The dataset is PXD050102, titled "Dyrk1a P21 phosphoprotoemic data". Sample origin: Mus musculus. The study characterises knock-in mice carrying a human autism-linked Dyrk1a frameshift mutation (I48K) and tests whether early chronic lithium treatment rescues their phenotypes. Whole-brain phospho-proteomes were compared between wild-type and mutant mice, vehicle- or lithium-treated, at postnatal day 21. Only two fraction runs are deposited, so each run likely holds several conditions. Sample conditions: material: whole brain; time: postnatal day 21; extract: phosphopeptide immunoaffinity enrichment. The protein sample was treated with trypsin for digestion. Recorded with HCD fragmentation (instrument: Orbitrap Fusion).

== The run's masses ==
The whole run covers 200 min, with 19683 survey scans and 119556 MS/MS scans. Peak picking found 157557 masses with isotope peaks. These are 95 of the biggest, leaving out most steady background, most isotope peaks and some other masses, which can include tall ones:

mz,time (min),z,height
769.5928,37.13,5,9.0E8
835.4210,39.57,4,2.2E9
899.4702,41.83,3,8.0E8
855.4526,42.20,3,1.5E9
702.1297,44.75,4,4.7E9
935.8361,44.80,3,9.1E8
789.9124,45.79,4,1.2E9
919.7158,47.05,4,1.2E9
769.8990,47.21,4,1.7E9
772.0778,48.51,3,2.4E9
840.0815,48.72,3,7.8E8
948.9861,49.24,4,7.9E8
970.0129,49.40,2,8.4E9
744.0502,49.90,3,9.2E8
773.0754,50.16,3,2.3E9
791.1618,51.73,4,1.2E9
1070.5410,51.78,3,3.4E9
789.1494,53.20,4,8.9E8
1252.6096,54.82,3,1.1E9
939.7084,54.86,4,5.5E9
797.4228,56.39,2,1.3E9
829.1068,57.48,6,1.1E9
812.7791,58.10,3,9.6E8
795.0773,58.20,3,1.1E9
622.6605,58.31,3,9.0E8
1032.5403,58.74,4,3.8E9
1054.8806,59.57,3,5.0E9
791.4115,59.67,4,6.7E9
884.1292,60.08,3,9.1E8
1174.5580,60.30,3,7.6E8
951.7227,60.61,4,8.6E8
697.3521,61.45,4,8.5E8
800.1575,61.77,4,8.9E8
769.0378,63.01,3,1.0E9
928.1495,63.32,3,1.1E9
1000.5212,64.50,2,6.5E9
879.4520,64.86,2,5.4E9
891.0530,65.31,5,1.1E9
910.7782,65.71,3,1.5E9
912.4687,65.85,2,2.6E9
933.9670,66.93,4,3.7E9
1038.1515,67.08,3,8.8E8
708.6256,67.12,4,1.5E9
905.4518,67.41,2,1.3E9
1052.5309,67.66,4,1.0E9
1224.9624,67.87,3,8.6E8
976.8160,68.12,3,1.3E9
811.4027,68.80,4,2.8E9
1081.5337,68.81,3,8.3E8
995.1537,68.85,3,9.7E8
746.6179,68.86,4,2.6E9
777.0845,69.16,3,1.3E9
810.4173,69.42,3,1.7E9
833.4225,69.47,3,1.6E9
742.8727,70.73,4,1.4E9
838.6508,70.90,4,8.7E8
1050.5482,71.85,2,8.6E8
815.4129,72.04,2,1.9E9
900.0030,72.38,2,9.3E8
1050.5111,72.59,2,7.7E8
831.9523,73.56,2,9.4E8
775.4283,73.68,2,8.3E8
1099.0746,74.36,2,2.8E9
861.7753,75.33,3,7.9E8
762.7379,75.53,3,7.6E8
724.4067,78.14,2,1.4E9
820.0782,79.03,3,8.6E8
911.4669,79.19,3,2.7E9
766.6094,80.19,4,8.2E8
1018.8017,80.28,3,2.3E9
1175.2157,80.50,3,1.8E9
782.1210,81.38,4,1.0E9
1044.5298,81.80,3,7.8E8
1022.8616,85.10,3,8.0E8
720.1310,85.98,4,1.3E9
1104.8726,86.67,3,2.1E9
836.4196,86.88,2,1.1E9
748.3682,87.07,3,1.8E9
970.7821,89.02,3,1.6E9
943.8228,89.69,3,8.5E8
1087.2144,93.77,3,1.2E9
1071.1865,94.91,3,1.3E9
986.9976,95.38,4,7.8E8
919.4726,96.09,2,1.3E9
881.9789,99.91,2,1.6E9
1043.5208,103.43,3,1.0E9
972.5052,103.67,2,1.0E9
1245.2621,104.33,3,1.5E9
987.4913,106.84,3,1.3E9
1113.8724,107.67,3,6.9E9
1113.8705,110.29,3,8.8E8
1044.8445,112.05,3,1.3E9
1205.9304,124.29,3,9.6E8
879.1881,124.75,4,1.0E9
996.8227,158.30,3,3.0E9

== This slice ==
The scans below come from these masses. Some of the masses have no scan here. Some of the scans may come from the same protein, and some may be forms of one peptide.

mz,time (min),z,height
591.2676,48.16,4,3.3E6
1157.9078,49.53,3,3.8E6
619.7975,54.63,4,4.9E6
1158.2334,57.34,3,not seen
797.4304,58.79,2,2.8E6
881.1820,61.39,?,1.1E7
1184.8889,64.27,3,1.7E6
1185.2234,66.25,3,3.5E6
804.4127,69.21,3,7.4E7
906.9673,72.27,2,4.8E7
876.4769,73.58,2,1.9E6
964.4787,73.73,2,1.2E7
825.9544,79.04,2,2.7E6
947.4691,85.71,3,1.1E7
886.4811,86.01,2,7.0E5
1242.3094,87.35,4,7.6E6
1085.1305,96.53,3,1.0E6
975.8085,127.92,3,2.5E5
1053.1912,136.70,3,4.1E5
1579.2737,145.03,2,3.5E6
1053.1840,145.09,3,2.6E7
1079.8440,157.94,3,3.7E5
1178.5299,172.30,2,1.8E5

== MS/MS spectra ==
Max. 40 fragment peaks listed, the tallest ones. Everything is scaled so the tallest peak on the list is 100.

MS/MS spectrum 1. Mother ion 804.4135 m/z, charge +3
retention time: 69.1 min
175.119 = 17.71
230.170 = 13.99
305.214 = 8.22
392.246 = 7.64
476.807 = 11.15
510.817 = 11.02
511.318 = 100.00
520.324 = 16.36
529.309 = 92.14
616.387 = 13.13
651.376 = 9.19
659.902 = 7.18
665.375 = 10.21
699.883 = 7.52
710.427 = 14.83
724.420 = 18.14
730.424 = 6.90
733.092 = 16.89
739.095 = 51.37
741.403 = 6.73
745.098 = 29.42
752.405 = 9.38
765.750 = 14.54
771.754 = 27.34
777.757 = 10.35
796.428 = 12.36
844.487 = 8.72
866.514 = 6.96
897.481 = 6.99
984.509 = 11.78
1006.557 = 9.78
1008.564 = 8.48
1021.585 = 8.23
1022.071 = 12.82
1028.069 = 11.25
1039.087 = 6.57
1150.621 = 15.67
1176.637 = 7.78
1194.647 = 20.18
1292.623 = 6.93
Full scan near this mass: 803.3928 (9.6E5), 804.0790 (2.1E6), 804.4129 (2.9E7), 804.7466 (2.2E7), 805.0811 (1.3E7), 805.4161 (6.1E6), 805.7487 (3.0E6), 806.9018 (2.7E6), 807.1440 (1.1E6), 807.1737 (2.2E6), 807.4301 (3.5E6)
Best candidate: [TMTpro]-SK[TMTpro]QS[Phospho]PISTPTS[Phospho]PGSLR (confidence 0.90) or [TMTpro]-SK[TMTpro]QS[Phospho]PISTPT[Phospho]SPGSLR (confidence 0.05)
Source protein: Neuronal migration protein doublecortin (Dcx, O88809)
Ions assigned for the first candidate: y1 175.119, y5 529.309, y12 1292.623, b1 392.246, b3++ 476.807, b6++ 665.375, y8-H3PO4 796.428, y9-H3PO4 897.481, y10-H3PO4 984.509, y12-H3PO4 1194.647, b4-H3PO4++ 511.318, b6-H3PO4++ 616.387, b7-H3PO4++ 659.902, b7-H2O++ 699.883, b8-H3PO4++ 710.427, prec-H3PO4+++ 771.754, cleaved tag 305.214

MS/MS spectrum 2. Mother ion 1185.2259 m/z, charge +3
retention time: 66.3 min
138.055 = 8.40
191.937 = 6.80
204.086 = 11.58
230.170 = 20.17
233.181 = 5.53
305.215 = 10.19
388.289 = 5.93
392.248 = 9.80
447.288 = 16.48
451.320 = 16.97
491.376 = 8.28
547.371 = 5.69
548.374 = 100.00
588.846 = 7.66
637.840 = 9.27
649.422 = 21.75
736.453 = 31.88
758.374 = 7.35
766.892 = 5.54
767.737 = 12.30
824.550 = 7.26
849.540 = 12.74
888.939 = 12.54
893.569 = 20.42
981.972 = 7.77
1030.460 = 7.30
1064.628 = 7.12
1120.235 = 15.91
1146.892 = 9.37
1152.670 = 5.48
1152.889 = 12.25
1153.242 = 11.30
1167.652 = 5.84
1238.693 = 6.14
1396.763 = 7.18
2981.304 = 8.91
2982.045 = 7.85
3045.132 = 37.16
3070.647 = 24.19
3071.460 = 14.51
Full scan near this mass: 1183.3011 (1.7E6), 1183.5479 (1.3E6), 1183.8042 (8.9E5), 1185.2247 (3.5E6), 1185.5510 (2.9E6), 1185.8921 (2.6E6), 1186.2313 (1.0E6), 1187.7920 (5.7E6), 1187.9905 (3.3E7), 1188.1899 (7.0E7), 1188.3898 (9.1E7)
Best candidate: [TMTpro]-SK[TMTpro]S[Phospho]PADS[Phospho]GNDQDANGTSSSQLSTPK[TMTpro] selected as M+2 (confidence 0.60) or [TMTpro]-SK[TMTpro]S[Phospho]PADSGNDQDAN[Deamidated]GT[Phospho]SSSQLSTPK[TMTpro] selected as M+1 (confidence 0.25) or [TMTpro]-SK[TMTpro]S[Phospho]PADSGNDQDANGT[Phospho]SSSQLSTPK[TMTpro] selected as M+2 (confidence 0.10)
Source protein: Neuronal migration protein doublecortin (Dcx, O88809)
Ions assigned for the first candidate: y1 451.320, y2 548.374, y3 649.422, y4 736.453, y5 849.540, y7 1064.628, y9 1238.693, y11 1396.763, b1 392.248, b2 824.550, b6++ 637.840, b3-H3PO4 893.569, b3-H3PO4++ 447.288, b6-H3PO4++ 588.846, cleaved tag 305.215

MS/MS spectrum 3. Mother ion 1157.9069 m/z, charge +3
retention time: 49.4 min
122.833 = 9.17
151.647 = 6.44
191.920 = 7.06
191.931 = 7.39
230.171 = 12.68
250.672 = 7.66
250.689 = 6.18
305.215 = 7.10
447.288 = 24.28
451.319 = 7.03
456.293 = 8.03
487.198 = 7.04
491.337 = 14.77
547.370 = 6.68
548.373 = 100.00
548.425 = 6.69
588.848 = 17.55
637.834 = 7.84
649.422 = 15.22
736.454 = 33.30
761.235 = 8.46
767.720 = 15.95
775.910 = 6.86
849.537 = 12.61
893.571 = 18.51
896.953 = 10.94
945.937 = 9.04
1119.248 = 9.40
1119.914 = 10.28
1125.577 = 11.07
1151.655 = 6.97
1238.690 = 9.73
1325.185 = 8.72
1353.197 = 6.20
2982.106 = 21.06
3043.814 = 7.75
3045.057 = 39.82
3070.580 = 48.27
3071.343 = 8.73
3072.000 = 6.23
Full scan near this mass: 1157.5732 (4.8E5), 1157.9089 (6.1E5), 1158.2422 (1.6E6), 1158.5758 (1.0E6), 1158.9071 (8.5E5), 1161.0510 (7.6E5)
Best candidate: [TMTpro]-SK[TMTpro]S[Phospho]PADSGNDQDANGTSSSQLSTPK[TMTpro] (confidence 0.70) or [TMTpro]-S[Phospho]K[TMTpro]SPADSGNDQDANGTSSSQLSTPK[TMTpro] (confidence 0.20)
Source protein: Neuronal migration protein doublecortin (Dcx, O88809)
Ions assigned for the first candidate: y1 451.319, y2 548.373, y3 649.422, y4 736.454, y5 849.537, y8 1151.655, y9 1238.690, b6++ 637.834, b12++ 945.937, b3-H3PO4 893.571, b3-H3PO4++ 447.288, b6-H3PO4++ 588.848, b12-H3PO4++ 896.953, cleaved tag 305.215

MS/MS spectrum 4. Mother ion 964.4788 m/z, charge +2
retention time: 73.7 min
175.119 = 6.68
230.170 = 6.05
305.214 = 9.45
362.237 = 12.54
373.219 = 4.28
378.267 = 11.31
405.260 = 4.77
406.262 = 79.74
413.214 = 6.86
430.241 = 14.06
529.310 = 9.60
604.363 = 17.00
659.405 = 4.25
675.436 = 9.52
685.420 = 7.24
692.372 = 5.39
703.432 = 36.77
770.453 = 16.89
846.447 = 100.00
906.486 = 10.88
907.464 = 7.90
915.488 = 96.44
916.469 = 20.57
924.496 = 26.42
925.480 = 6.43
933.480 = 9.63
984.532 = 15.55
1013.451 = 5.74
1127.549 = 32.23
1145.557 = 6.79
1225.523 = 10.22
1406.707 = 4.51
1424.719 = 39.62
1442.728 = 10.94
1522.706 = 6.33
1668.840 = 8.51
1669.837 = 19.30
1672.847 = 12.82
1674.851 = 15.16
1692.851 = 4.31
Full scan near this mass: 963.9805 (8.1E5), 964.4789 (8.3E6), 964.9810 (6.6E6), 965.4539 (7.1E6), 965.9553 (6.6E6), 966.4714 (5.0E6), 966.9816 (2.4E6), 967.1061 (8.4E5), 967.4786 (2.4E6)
Best candidate: [TMTpro]-TPTVPDS[Phospho]PGYVGPTR (confidence 0.99)
Source protein: Protein MTSS 2 (Mtss2, Q6P9S0)
Ions assigned: y1 175.119, y3 373.219, y4 430.241, y5 529.310, y6 692.372, y8 846.447, y9 1013.451, y11 1225.523, y14 1522.706, b1 406.262, b3 604.363, b4 703.432, y4-NH3 413.214, y11-H3PO4 1127.549, y14-H3PO4 1424.719, b4-H2O 685.420, b7-H3PO4 984.532, a1 378.267, a4 675.436, prec-H3PO4++ 915.488, cleaved tag 305.214

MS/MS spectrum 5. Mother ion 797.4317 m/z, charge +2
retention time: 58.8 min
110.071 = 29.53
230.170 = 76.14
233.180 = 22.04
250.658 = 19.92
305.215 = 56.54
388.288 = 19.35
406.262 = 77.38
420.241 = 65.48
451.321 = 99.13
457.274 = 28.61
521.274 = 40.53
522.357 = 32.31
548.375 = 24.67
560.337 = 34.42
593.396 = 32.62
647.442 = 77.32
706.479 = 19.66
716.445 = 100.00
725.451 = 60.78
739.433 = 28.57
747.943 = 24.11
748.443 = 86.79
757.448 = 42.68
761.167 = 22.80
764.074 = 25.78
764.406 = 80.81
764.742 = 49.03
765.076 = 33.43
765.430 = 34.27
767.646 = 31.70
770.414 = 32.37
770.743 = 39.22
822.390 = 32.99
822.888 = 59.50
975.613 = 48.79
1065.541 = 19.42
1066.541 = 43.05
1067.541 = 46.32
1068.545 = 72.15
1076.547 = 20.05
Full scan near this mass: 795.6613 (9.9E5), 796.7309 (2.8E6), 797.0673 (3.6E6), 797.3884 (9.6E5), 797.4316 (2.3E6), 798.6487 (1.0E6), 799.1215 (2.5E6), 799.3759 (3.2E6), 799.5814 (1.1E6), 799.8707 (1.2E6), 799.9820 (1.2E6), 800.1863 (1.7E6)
Best candidate: [TMTpro]-M[Oxidation]S[Phospho]PATIAAK[TMTpro] (confidence 0.99)
Source protein: Protein MTSS 2 (Mtss2, Q6P9S0)
Ions assigned: y1 451.321, y2 522.357, y3 593.396, y4 706.479, y7 975.613, b2-H3PO4 521.274, prec-H3PO4++ 748.443, prec-CH4SO++ 765.430, cleaved tag 305.215

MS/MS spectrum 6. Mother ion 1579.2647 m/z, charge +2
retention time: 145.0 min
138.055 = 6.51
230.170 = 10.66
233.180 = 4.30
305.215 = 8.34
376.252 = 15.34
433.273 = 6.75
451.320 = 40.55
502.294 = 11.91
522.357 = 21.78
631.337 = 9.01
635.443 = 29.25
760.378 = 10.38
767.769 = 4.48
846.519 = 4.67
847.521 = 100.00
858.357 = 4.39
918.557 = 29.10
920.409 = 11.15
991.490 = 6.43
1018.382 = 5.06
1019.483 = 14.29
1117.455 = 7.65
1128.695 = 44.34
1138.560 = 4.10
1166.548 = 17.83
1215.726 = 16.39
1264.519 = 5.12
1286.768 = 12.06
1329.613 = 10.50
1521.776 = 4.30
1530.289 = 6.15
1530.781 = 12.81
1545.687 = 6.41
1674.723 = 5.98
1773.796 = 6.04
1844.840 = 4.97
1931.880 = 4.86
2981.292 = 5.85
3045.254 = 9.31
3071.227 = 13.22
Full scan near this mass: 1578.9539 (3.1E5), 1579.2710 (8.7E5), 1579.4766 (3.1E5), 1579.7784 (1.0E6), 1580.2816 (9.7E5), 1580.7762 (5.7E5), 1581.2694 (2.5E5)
Best candidate: [TMTpro]-AGS[Phospho]EEC[Carbamidomethyl]VFYTDEVASPLAPDLAK[TMTpro] (confidence 0.99)
Source protein: Protein MTSS 2 (Mtss2, Q6P9S0)
Ions assigned: y1 451.320, y2 522.357, y3 635.443, y5 847.521, y6 918.557, y8 1128.695, y9 1215.726, y10 1286.768, b1 376.252, b2 433.273, b5 858.357, b6 1018.382, b7 1117.455, b8 1264.519, b3-H3PO4 502.294, b4-H3PO4 631.337, b5-H3PO4 760.378, b6-H3PO4 920.409, b7-H3PO4 1019.483, b8-H3PO4 1166.548, b9-H3PO4 1329.613, b11-H3PO4 1545.687, b12-H3PO4 1674.723, b13-H3PO4 1773.796, b14-H3PO4 1844.840, b15-H3PO4 1931.880, prec-H3PO4++ 1530.289, cleaved tag 305.215, prec-H3PO4++ isotope 1530.781

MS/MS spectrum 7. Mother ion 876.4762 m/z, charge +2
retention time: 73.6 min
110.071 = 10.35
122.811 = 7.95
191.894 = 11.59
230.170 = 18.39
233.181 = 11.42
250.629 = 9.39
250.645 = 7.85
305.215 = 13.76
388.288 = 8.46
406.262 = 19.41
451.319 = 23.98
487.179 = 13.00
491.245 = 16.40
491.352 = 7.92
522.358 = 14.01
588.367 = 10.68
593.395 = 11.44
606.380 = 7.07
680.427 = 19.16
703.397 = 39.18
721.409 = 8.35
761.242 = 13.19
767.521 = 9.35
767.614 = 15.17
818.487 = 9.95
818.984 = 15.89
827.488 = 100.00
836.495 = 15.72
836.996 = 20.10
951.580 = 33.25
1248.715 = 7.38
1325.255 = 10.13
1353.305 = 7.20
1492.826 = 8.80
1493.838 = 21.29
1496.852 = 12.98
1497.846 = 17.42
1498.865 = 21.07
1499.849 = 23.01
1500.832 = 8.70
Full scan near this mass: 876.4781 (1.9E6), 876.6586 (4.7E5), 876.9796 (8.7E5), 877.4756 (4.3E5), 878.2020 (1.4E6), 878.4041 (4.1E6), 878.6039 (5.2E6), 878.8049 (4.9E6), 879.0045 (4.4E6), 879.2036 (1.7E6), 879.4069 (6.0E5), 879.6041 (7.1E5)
Best candidate: [TMTpro]-TIS[Phospho]DGTISAAK[TMTpro] (confidence 0.50) or [TMTpro]-TISDGT[Phospho]ISAAK[TMTpro] (confidence 0.45)
Source protein: Formin-binding protein 1-like (Fnbp1l, Q8K012)
Ions assigned for the first candidate: y1 451.319, y2 522.358, y3 593.395, y4 680.427, y7 951.580, b1 406.262, y10-H3PO4 1248.715, b3-H3PO4 588.367, b4-H3PO4 703.397, a2 491.352, prec-H3PO4++ 827.488, cleaved tag 305.215

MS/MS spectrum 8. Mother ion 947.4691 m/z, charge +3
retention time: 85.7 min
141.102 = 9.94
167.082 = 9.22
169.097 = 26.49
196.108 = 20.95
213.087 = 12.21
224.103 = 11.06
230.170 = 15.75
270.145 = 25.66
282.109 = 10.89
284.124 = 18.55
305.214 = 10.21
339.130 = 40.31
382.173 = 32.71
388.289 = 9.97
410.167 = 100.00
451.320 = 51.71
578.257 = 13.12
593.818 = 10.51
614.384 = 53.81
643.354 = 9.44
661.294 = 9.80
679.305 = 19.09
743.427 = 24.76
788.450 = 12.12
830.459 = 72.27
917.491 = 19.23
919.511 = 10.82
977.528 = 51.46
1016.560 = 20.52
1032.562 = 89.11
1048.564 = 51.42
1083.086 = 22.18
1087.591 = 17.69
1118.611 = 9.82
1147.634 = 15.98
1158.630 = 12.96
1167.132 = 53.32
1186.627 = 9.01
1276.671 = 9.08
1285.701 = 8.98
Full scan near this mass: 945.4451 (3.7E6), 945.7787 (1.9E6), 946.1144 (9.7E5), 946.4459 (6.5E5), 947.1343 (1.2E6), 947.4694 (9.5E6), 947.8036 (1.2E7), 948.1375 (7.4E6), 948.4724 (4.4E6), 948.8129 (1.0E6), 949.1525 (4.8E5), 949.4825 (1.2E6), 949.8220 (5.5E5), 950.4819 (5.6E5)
Best candidate: [TMTpro]-RGFDHVPTATGNNHS[Phospho]HNYK[TMTpro] (confidence 0.70) or [TMTpro]-RGFDHVPTAT[Phospho]GNNHSHNYK[TMTpro] (confidence 0.10) or other (confidence 0.20)
Source protein: SPATA31 domain-containing protein (Spata31e2, Q3V0G6)
Ions assigned for the first candidate: y1 451.320, y2 614.384, b5 917.491, b6 1016.560, b9 1285.701, b9++ 643.354, cleaved tag 305.214

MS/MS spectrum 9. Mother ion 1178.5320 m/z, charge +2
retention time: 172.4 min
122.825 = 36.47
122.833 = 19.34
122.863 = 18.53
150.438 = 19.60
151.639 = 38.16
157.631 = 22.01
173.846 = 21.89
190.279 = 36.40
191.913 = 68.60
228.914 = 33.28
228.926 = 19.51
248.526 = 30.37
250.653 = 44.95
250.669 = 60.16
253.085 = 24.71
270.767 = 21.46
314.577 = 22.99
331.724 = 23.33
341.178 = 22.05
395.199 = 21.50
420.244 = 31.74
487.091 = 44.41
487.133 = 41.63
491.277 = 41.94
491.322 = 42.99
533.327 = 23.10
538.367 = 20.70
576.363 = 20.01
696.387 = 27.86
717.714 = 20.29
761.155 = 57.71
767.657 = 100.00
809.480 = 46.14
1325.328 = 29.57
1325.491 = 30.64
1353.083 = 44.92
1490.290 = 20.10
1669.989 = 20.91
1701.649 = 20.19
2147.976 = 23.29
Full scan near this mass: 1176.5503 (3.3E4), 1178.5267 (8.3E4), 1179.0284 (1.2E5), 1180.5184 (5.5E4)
Best candidate: [TMTpro]-DLYLPLS[Phospho]LDDSDSLGDSM[Oxidation] (confidence 0.35) or [TMTpro]-DLYLPLSLDDSDS[Phospho]LGDSM[Oxidation] (confidence 0.30) or [TMTpro]-DLYLPLSLDDS[Phospho]DSLGDSM[Oxidation] (confidence 0.15) or [TMTpro]-DLYLPLSLDDSDSLGDS[Phospho]M[Oxidation] (confidence 0.05)
Source protein: Neuronal migration protein doublecortin (Dcx, O88809)
Ions assigned for the first candidate: y2 253.085, b1 420.244, b2 533.327, b3 696.387, b4 809.480

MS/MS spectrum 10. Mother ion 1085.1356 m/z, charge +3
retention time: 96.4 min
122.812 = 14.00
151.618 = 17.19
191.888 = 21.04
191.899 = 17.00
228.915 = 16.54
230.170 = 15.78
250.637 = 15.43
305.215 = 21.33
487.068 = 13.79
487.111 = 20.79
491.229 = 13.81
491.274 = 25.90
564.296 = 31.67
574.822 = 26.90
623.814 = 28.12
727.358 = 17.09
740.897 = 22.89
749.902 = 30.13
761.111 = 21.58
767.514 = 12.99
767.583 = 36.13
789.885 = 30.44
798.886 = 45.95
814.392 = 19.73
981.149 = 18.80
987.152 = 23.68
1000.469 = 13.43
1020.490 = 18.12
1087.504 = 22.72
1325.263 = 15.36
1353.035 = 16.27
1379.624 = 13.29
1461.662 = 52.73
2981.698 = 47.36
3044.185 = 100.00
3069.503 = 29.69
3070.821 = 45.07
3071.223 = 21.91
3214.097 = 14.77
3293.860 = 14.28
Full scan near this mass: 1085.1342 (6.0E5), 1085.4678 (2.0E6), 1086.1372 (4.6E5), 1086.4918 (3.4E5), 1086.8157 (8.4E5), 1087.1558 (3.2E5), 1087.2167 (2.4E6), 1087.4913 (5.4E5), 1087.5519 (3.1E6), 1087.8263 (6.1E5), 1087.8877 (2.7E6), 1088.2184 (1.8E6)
Best candidate: [TMTpro]-GSDYSWSYQT[Phospho]PPSS[Phospho]PSSS[Phospho]NSRK[TMTpro] (confidence 0.45) or [TMTpro]-GSDYSWSYQT[Phospho]PPS[Phospho]SPSSSNS[Phospho]RK[TMTpro] (confidence 0.20) or [TMTpro]-GSDYSWSYQT[Phospho]PPS[Phospho]SPSSS[Phospho]NSRK[TMTpro] (confidence 0.10) or [TMTpro]-GSDYSWSYQT[Phospho]PPS[Phospho]SPS[Phospho]SSNSRK[TMTpro] (confidence 0.05) or other (confidence 0.20)
Source protein: Protein MTSS 2 (Mtss2, Q6P9S0), if the peptide is right
Ions assigned for the first candidate: y8++ 623.814, b3 564.296, b4 727.358, b5 814.392, b6 1000.469, b7 1087.504, y8-H3PO4++ 574.822, y12-H3PO4++ 798.886, b10-H3PO4 1461.662, cleaved tag 305.215

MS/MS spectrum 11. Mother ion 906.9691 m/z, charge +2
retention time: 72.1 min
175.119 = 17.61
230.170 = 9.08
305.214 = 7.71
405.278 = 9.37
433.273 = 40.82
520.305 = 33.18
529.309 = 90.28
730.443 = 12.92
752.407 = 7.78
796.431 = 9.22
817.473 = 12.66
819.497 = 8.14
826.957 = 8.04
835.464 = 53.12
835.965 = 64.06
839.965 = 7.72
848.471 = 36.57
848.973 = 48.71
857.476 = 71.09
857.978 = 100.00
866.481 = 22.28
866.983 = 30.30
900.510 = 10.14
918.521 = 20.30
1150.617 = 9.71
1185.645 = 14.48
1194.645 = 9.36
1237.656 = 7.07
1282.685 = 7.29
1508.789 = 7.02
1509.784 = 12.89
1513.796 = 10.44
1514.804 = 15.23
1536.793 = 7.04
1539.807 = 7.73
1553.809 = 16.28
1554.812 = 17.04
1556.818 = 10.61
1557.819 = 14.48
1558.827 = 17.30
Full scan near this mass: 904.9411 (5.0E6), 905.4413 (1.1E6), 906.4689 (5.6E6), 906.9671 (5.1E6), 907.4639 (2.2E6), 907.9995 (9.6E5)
Best candidate: [TMTpro]-QSPISTPTS[Phospho]PGSLR selected as M+1 (confidence 0.90) or [TMTpro]-QSPISTPT[Phospho]SPGSLR selected as M+1 (confidence 0.05)
Source protein: Neuronal migration protein doublecortin (Dcx, O88809)
Ions assigned for the first candidate: y1 175.119, y5 529.309, b1 433.273, b2 520.305, b4 730.443, b5 817.473, b6 918.521, y8-H3PO4 796.431, y12-H3PO4 1194.645, b6-H2O 900.510, b9-H3PO4 1185.645, b10-H3PO4 1282.685, a1 405.278, prec-H3PO4++ 857.476, cleaved tag 305.214, prec-H3PO4++ isotope 857.978

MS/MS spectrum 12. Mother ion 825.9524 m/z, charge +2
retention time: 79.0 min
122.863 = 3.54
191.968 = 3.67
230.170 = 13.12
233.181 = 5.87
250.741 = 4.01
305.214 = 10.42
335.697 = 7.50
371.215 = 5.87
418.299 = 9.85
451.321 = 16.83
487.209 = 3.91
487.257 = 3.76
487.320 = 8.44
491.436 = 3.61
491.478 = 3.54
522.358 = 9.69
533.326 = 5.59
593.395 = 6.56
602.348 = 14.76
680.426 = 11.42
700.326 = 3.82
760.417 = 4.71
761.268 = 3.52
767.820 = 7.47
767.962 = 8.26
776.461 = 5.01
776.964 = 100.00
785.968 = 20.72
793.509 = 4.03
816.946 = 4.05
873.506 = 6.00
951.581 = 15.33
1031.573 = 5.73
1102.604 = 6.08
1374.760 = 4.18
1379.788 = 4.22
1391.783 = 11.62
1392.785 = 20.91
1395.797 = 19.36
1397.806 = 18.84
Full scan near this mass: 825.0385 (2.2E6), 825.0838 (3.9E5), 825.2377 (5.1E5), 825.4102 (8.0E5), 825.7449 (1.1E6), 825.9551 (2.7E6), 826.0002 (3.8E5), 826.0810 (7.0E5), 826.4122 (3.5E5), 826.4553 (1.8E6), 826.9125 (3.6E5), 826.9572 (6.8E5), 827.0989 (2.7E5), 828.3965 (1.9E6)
Best candidate: [TMTpro]-IS[Phospho]DGTISAAK[TMTpro] (confidence 0.99)
Source protein: Formin-binding protein 1-like (Fnbp1l, Q8K012)
Ions assigned: y1 451.321, y2 522.358, y3 593.395, y4 680.426, y5 793.509, y7 951.581, b1 418.299, b3 700.326, b2-H3PO4 487.320, b3-H3PO4 602.348, b5-H3PO4 760.417, b6-H3PO4 873.506, b8-H3PO4 1031.573, b9-H3PO4 1102.604, prec-H3PO4++ 776.964, prec-H2O++ 816.946, cleaved tag 305.214

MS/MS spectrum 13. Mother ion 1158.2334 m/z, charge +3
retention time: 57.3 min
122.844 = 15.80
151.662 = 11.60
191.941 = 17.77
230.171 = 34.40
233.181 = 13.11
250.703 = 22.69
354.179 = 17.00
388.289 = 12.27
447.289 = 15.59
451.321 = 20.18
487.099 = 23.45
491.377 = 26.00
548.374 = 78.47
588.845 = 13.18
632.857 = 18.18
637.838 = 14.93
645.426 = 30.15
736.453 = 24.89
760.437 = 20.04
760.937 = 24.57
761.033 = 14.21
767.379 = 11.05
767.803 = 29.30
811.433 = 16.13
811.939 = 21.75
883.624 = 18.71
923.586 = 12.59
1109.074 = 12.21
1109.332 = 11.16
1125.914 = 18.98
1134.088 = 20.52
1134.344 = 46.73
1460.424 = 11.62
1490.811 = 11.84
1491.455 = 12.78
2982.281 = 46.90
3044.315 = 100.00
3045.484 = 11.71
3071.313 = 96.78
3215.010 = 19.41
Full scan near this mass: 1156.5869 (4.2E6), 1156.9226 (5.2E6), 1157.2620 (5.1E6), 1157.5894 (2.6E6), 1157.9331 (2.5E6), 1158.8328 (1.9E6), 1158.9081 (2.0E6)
Best candidate: [TMTpro]-S[Phospho]K[TMTpro]SPADSGN[Deamidated]DQDANGTSSSQLSTPK[TMTpro] (confidence 0.55) or [TMTpro]-S[Phospho]K[TMTpro]SPADSGNDQDAN[Deamidated]GTSSSQLSTPK[TMTpro] (confidence 0.15) or [TMTpro]-SK[TMTpro]S[Phospho]PADSGNDQDANGTSSSQLSTPK[TMTpro] selected as M+1 (confidence 0.10) or other (confidence 0.20)
Source protein: Neuronal migration protein doublecortin (Dcx, O88809)
Ions assigned for the first candidate: y1 451.321, y2 548.374, y4 736.453, b6++ 637.838, b9++ 767.379, b3-H3PO4++ 447.289, b6-H3PO4++ 588.845

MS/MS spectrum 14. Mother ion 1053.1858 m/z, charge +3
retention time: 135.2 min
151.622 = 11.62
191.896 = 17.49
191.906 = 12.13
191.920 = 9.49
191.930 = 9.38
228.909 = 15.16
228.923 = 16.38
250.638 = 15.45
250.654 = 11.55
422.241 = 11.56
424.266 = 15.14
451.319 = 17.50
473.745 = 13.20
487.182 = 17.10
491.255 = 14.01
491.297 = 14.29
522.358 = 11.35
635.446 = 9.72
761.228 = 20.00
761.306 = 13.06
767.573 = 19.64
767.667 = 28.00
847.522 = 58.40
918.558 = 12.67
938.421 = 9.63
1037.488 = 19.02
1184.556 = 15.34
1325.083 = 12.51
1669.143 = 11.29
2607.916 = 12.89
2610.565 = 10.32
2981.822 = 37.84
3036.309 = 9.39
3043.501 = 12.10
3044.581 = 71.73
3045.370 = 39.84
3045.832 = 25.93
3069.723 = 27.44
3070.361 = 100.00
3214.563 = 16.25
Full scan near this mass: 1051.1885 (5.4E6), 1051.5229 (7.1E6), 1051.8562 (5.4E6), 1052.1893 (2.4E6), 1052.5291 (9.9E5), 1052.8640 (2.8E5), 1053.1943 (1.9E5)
Same neutral mass as scan 6, in a different charge state, but 10 min earlier. A modification may sit on another residue here, which would move the fragments between the two sites. Recurring here: that scan's y1, y2, y3, y5 and y6.
Best candidate: [TMTpro]-AGSEEC[Carbamidomethyl]VFYTDEVAS[Phospho]PLAPDLAK[TMTpro] (confidence 0.65) or [TMTpro]-AGSEEC[Carbamidomethyl]VFY[Phospho]TDEVASPLAPDLAK[TMTpro] (confidence 0.15) or [TMTpro]-AGSEEC[Carbamidomethyl]VFYT[Phospho]DEVASPLAPDLAK[TMTpro] (confidence 0.05)
Source protein: Protein MTSS 2 (Mtss2, Q6P9S0)
Ions assigned for the first candidate: y1 451.319, y2 522.358, y3 635.446, y5 847.522, y5++ 424.266, y6 918.558, b6 938.421, b7 1037.488, b8 1184.556

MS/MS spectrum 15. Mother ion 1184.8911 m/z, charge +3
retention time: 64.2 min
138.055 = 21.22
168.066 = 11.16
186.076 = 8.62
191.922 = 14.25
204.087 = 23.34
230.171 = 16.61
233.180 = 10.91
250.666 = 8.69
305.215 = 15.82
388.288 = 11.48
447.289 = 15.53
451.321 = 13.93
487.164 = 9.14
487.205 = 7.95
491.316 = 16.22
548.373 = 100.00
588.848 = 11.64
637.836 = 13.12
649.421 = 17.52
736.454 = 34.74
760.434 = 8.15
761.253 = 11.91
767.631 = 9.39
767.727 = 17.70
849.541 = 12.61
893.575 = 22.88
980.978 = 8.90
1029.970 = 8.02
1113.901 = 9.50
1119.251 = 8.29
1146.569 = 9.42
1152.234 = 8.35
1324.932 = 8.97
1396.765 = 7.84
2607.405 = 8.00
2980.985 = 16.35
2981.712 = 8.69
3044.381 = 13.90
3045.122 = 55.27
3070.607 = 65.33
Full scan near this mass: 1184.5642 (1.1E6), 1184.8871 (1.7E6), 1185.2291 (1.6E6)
Best candidate: [TMTpro]-S[Phospho]K[TMTpro]SPADS[Phospho]GNDQDAN[Deamidated]GTSSSQLSTPK[TMTpro] (confidence 0.70) or [TMTpro]-S[Phospho]K[TMTpro]SPADS[Phospho]GN[Deamidated]DQDANGTSSSQLSTPK[TMTpro] (confidence 0.05) or other (confidence 0.25)
Source protein: Neuronal migration protein doublecortin (Dcx, O88809), if the peptide is right
Ions assigned for the first candidate: y1 451.321, y2 548.373, y3 649.421, y4 736.454, y5 849.541, y11 1396.765, b6++ 637.836, b3-H3PO4 893.575, b3-H3PO4++ 447.289, b6-H3PO4++ 588.848, b14-H3PO4++ 1029.970, prec-H3PO4+++ 1152.234, cleaved tag 305.215

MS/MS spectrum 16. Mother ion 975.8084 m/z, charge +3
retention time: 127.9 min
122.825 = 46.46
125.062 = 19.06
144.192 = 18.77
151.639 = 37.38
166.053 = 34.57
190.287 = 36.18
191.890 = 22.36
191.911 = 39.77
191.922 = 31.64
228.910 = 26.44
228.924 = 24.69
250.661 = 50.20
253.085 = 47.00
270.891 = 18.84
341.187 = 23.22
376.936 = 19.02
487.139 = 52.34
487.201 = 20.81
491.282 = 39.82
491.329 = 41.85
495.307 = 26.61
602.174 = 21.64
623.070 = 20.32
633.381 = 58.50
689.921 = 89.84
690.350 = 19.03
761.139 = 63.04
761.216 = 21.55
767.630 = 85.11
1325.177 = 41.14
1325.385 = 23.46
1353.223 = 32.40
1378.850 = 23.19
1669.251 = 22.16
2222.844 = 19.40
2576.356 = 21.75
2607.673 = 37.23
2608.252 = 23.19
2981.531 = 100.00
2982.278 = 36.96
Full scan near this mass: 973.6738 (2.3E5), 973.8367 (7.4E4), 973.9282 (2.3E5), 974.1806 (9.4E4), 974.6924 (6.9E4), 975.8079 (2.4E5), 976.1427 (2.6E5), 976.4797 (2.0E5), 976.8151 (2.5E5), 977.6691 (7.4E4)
Best candidate: [TMTpro]-HK[TMTpro]DLYLPLSLDDSDS[Phospho]LGDSM[Oxidation] (confidence 0.40) or [TMTpro]-HK[TMTpro]DLYLPLSLDDS[Phospho]DSLGDSM[Oxidation] (confidence 0.25) or [TMTpro]-HK[TMTpro]DLYLPLS[Phospho]LDDSDSLGDSM[Oxidation] (confidence 0.20)
Source protein: a variant or close relative of Neuronal migration protein doublecortin (Dcx, O88809)
Ions assigned for the first candidate: y1 166.053, y2 253.085, b3++ 495.307, b5++ 633.381, b6 1378.850, b6++ 689.921

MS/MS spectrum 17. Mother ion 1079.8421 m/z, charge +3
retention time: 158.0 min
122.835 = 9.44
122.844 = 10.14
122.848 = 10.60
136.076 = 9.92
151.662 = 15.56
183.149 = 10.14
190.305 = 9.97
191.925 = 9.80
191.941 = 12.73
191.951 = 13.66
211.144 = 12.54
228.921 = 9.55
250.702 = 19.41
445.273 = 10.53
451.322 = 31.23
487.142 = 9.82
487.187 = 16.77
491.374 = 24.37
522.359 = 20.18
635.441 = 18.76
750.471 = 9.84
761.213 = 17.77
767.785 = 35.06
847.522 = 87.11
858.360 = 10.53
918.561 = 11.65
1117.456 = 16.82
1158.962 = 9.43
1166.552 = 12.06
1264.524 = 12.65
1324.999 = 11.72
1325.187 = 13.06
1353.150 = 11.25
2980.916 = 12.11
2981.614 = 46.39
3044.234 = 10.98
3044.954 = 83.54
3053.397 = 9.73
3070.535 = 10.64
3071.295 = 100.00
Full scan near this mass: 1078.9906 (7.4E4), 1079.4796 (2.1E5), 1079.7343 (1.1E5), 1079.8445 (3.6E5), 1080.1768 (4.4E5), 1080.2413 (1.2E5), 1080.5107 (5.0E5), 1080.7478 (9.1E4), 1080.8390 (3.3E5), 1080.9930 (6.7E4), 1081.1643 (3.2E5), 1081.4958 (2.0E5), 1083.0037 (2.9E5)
Relative to scan 6, the neutral mass is about 79.99 Da heavier. The peaks in common include scan 6's b5, b7, b8, y1, y2, y3, y5 and y6.
Best candidate: [TMTpro]-AGS[Phospho]EEC[Carbamidomethyl]VFYTDEVAS[Phospho]PLAPDLAK[TMTpro] (confidence 0.80) or other (confidence 0.20)
Source protein: Protein MTSS 2 (Mtss2, Q6P9S0), if the peptide is right
Ions assigned: y1 451.322, y2 522.359, y3 635.441, y4 750.471, y5 847.522, y6 918.561, b5 858.360, b7 1117.456, b8 1264.524, b8-H3PO4 1166.552, immonium Y 136.076

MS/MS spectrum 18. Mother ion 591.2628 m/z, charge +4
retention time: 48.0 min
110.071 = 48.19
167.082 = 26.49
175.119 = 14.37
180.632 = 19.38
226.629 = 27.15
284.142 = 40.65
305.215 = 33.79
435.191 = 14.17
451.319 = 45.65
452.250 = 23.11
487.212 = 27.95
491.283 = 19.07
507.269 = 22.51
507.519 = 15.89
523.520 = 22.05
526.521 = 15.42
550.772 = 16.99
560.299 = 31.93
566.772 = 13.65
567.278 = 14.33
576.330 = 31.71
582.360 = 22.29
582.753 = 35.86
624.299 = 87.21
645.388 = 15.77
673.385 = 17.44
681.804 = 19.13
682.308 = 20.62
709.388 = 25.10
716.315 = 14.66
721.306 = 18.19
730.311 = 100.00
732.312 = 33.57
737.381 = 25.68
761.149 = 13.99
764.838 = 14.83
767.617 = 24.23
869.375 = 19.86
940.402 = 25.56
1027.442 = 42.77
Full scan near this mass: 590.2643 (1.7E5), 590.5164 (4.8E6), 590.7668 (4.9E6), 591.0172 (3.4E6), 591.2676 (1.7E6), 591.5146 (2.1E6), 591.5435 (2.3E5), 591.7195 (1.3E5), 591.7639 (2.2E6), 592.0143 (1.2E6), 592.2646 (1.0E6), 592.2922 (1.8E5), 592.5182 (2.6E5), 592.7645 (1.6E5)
Best candidate: [TMTpro]-M[Oxidation]NGLPS[Phospho]PTHSAHC[Carbamidomethyl]SFYR (confidence 0.98)
Source protein: Neuronal migration protein doublecortin (Dcx, O88809)
Ions assigned: y1 175.119, y5 732.312, y6 869.375, y6++ 435.191, y7 940.402, y8 1027.442, y9++ 582.753, y11++ 681.804, b1 452.250, y12-H3PO4++ 716.315, y13-H3PO4++ 764.838, prec-H3PO4++++ 566.772, immonium H 110.071, cleaved tag 305.215, y11++ isotope 682.308

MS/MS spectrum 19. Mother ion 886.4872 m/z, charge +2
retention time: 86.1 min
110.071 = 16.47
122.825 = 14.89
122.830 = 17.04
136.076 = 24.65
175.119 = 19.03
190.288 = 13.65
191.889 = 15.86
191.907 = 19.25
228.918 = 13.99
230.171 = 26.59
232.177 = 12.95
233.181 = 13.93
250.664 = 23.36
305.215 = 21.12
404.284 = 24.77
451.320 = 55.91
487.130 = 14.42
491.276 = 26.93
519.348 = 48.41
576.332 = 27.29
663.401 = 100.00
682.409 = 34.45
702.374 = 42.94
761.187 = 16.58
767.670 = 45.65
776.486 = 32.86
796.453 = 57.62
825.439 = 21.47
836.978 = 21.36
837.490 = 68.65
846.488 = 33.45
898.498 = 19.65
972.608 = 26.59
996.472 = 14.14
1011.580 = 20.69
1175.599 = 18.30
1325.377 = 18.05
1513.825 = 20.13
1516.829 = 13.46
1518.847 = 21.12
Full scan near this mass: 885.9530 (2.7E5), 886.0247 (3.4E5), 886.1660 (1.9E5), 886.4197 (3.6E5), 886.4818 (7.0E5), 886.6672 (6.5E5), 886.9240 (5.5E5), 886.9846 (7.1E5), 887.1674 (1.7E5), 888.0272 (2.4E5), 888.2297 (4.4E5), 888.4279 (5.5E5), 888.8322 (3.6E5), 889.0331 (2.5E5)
Best candidate: [TMTpro]-VGDGS[Phospho]PVLPDK[TMTpro] (confidence 0.90)
Source protein: ADP-ribosylation factor-like protein 6-interacting protein 6 (Arl6ip6, Q8BH07)
Ions assigned: y1 451.320, y3 663.401, y4 776.486, y6 972.608, b1 404.284, b3 576.332, b7 996.472, b5-H3PO4 702.374, b7-H3PO4 898.498, b8-H3PO4 1011.580, prec-H3PO4++ 837.490, cleaved tag 305.215

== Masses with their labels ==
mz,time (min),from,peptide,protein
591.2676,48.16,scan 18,[TMTpro]-M[Oxidation]NGLPS[Phospho]PTHSAHC[Carbamidomethyl]SFYR,Dcx
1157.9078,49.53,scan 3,[TMTpro]-SK[TMTpro]S[Phospho]PADSGNDQDANGTSSSQLSTPK[TMTpro] (site uncertain),Dcx
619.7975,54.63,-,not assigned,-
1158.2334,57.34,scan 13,[TMTpro]-S[Phospho]K[TMTpro]SPADSGN[Deamidated]DQDANGTSSSQLSTPK[TMTpro] (modification uncertain),Dcx
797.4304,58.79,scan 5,[TMTpro]-M[Oxidation]S[Phospho]PATIAAK[TMTpro],Mtss2
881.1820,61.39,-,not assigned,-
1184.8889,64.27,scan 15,[TMTpro]-S[Phospho]K[TMTpro]SPADS[Phospho]GNDQDAN[Deamidated]GTSSSQLSTPK[TMTpro] (uncertain),"Dcx, if the peptide is right"
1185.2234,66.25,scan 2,[TMTpro]-SK[TMTpro]S[Phospho]PADS[Phospho]GNDQDANGTSSSQLSTPK[TMTpro] selected as M+2 (modification uncertain),Dcx
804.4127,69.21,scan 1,[TMTpro]-SK[TMTpro]QS[Phospho]PISTPTS[Phospho]PGSLR (site uncertain),Dcx
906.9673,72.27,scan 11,[TMTpro]-QSPISTPTS[Phospho]PGSLR selected as M+1 (site uncertain),Dcx
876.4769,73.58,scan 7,[TMTpro]-TIS[Phospho]DGTISAAK[TMTpro] (site uncertain),Fnbp1l
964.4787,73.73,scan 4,[TMTpro]-TPTVPDS[Phospho]PGYVGPTR,Mtss2
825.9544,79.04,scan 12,[TMTpro]-IS[Phospho]DGTISAAK[TMTpro],Fnbp1l
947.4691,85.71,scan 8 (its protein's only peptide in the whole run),[TMTpro]-RGFDHVPTATGNNHS[Phospho]HNYK[TMTpro] (site uncertain),Spata31e2 (rests on one peptide)
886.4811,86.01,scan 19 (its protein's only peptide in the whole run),[TMTpro]-VGDGS[Phospho]PVLPDK[TMTpro],Arl6ip6 (rests on one peptide)
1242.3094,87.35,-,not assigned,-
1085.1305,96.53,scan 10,[TMTpro]-GSDYSWSYQT[Phospho]PPSS[Phospho]PSSS[Phospho]NSRK[TMTpro] (only a guess),"Mtss2, if the peptide is right"
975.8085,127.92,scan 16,[TMTpro]-HK[TMTpro]DLYLPLSLDDSDS[Phospho]LGDSM[Oxidation] (site uncertain),a variant or close relative of Dcx
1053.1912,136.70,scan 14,[TMTpro]-AGSEEC[Carbamidomethyl]VFYTDEVAS[Phospho]PLAPDLAK[TMTpro] (site uncertain),Mtss2
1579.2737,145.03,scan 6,[TMTpro]-AGS[Phospho]EEC[Carbamidomethyl]VFYTDEVASPLAPDLAK[TMTpro],Mtss2
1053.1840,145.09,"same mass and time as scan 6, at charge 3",[TMTpro]-AGS[Phospho]EEC[Carbamidomethyl]VFYTDEVASPLAPDLAK[TMTpro],Mtss2
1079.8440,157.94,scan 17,[TMTpro]-AGS[Phospho]EEC[Carbamidomethyl]VFYTDEVAS[Phospho]PLAPDLAK[TMTpro] (uncertain),"Mtss2, if the peptide is right"
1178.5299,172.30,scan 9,[TMTpro]-DLYLPLS[Phospho]LDDSDSLGDSM[Oxidation] (site uncertain),Dcx

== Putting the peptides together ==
- Scans 1, 2, 3, 9, 11, 13, 16 and 18: 6 peptides of Neuronal migration protein doublecortin (Dcx, O88809) or of its close relatives. Scan 15 may belong here too.
- Scans 4, 5, 6 and 14: 3 peptides of Protein MTSS 2 (Mtss2, Q6P9S0). These scans cover residues 390-398 and 558-595 of its 715 residues. Scans 10 and 17 may belong here too.
- Scans 7 and 12: 2 peptides of Formin-binding protein 1-like (Fnbp1l, Q8K012). These scans cover residues 293-303 of its 605 residues.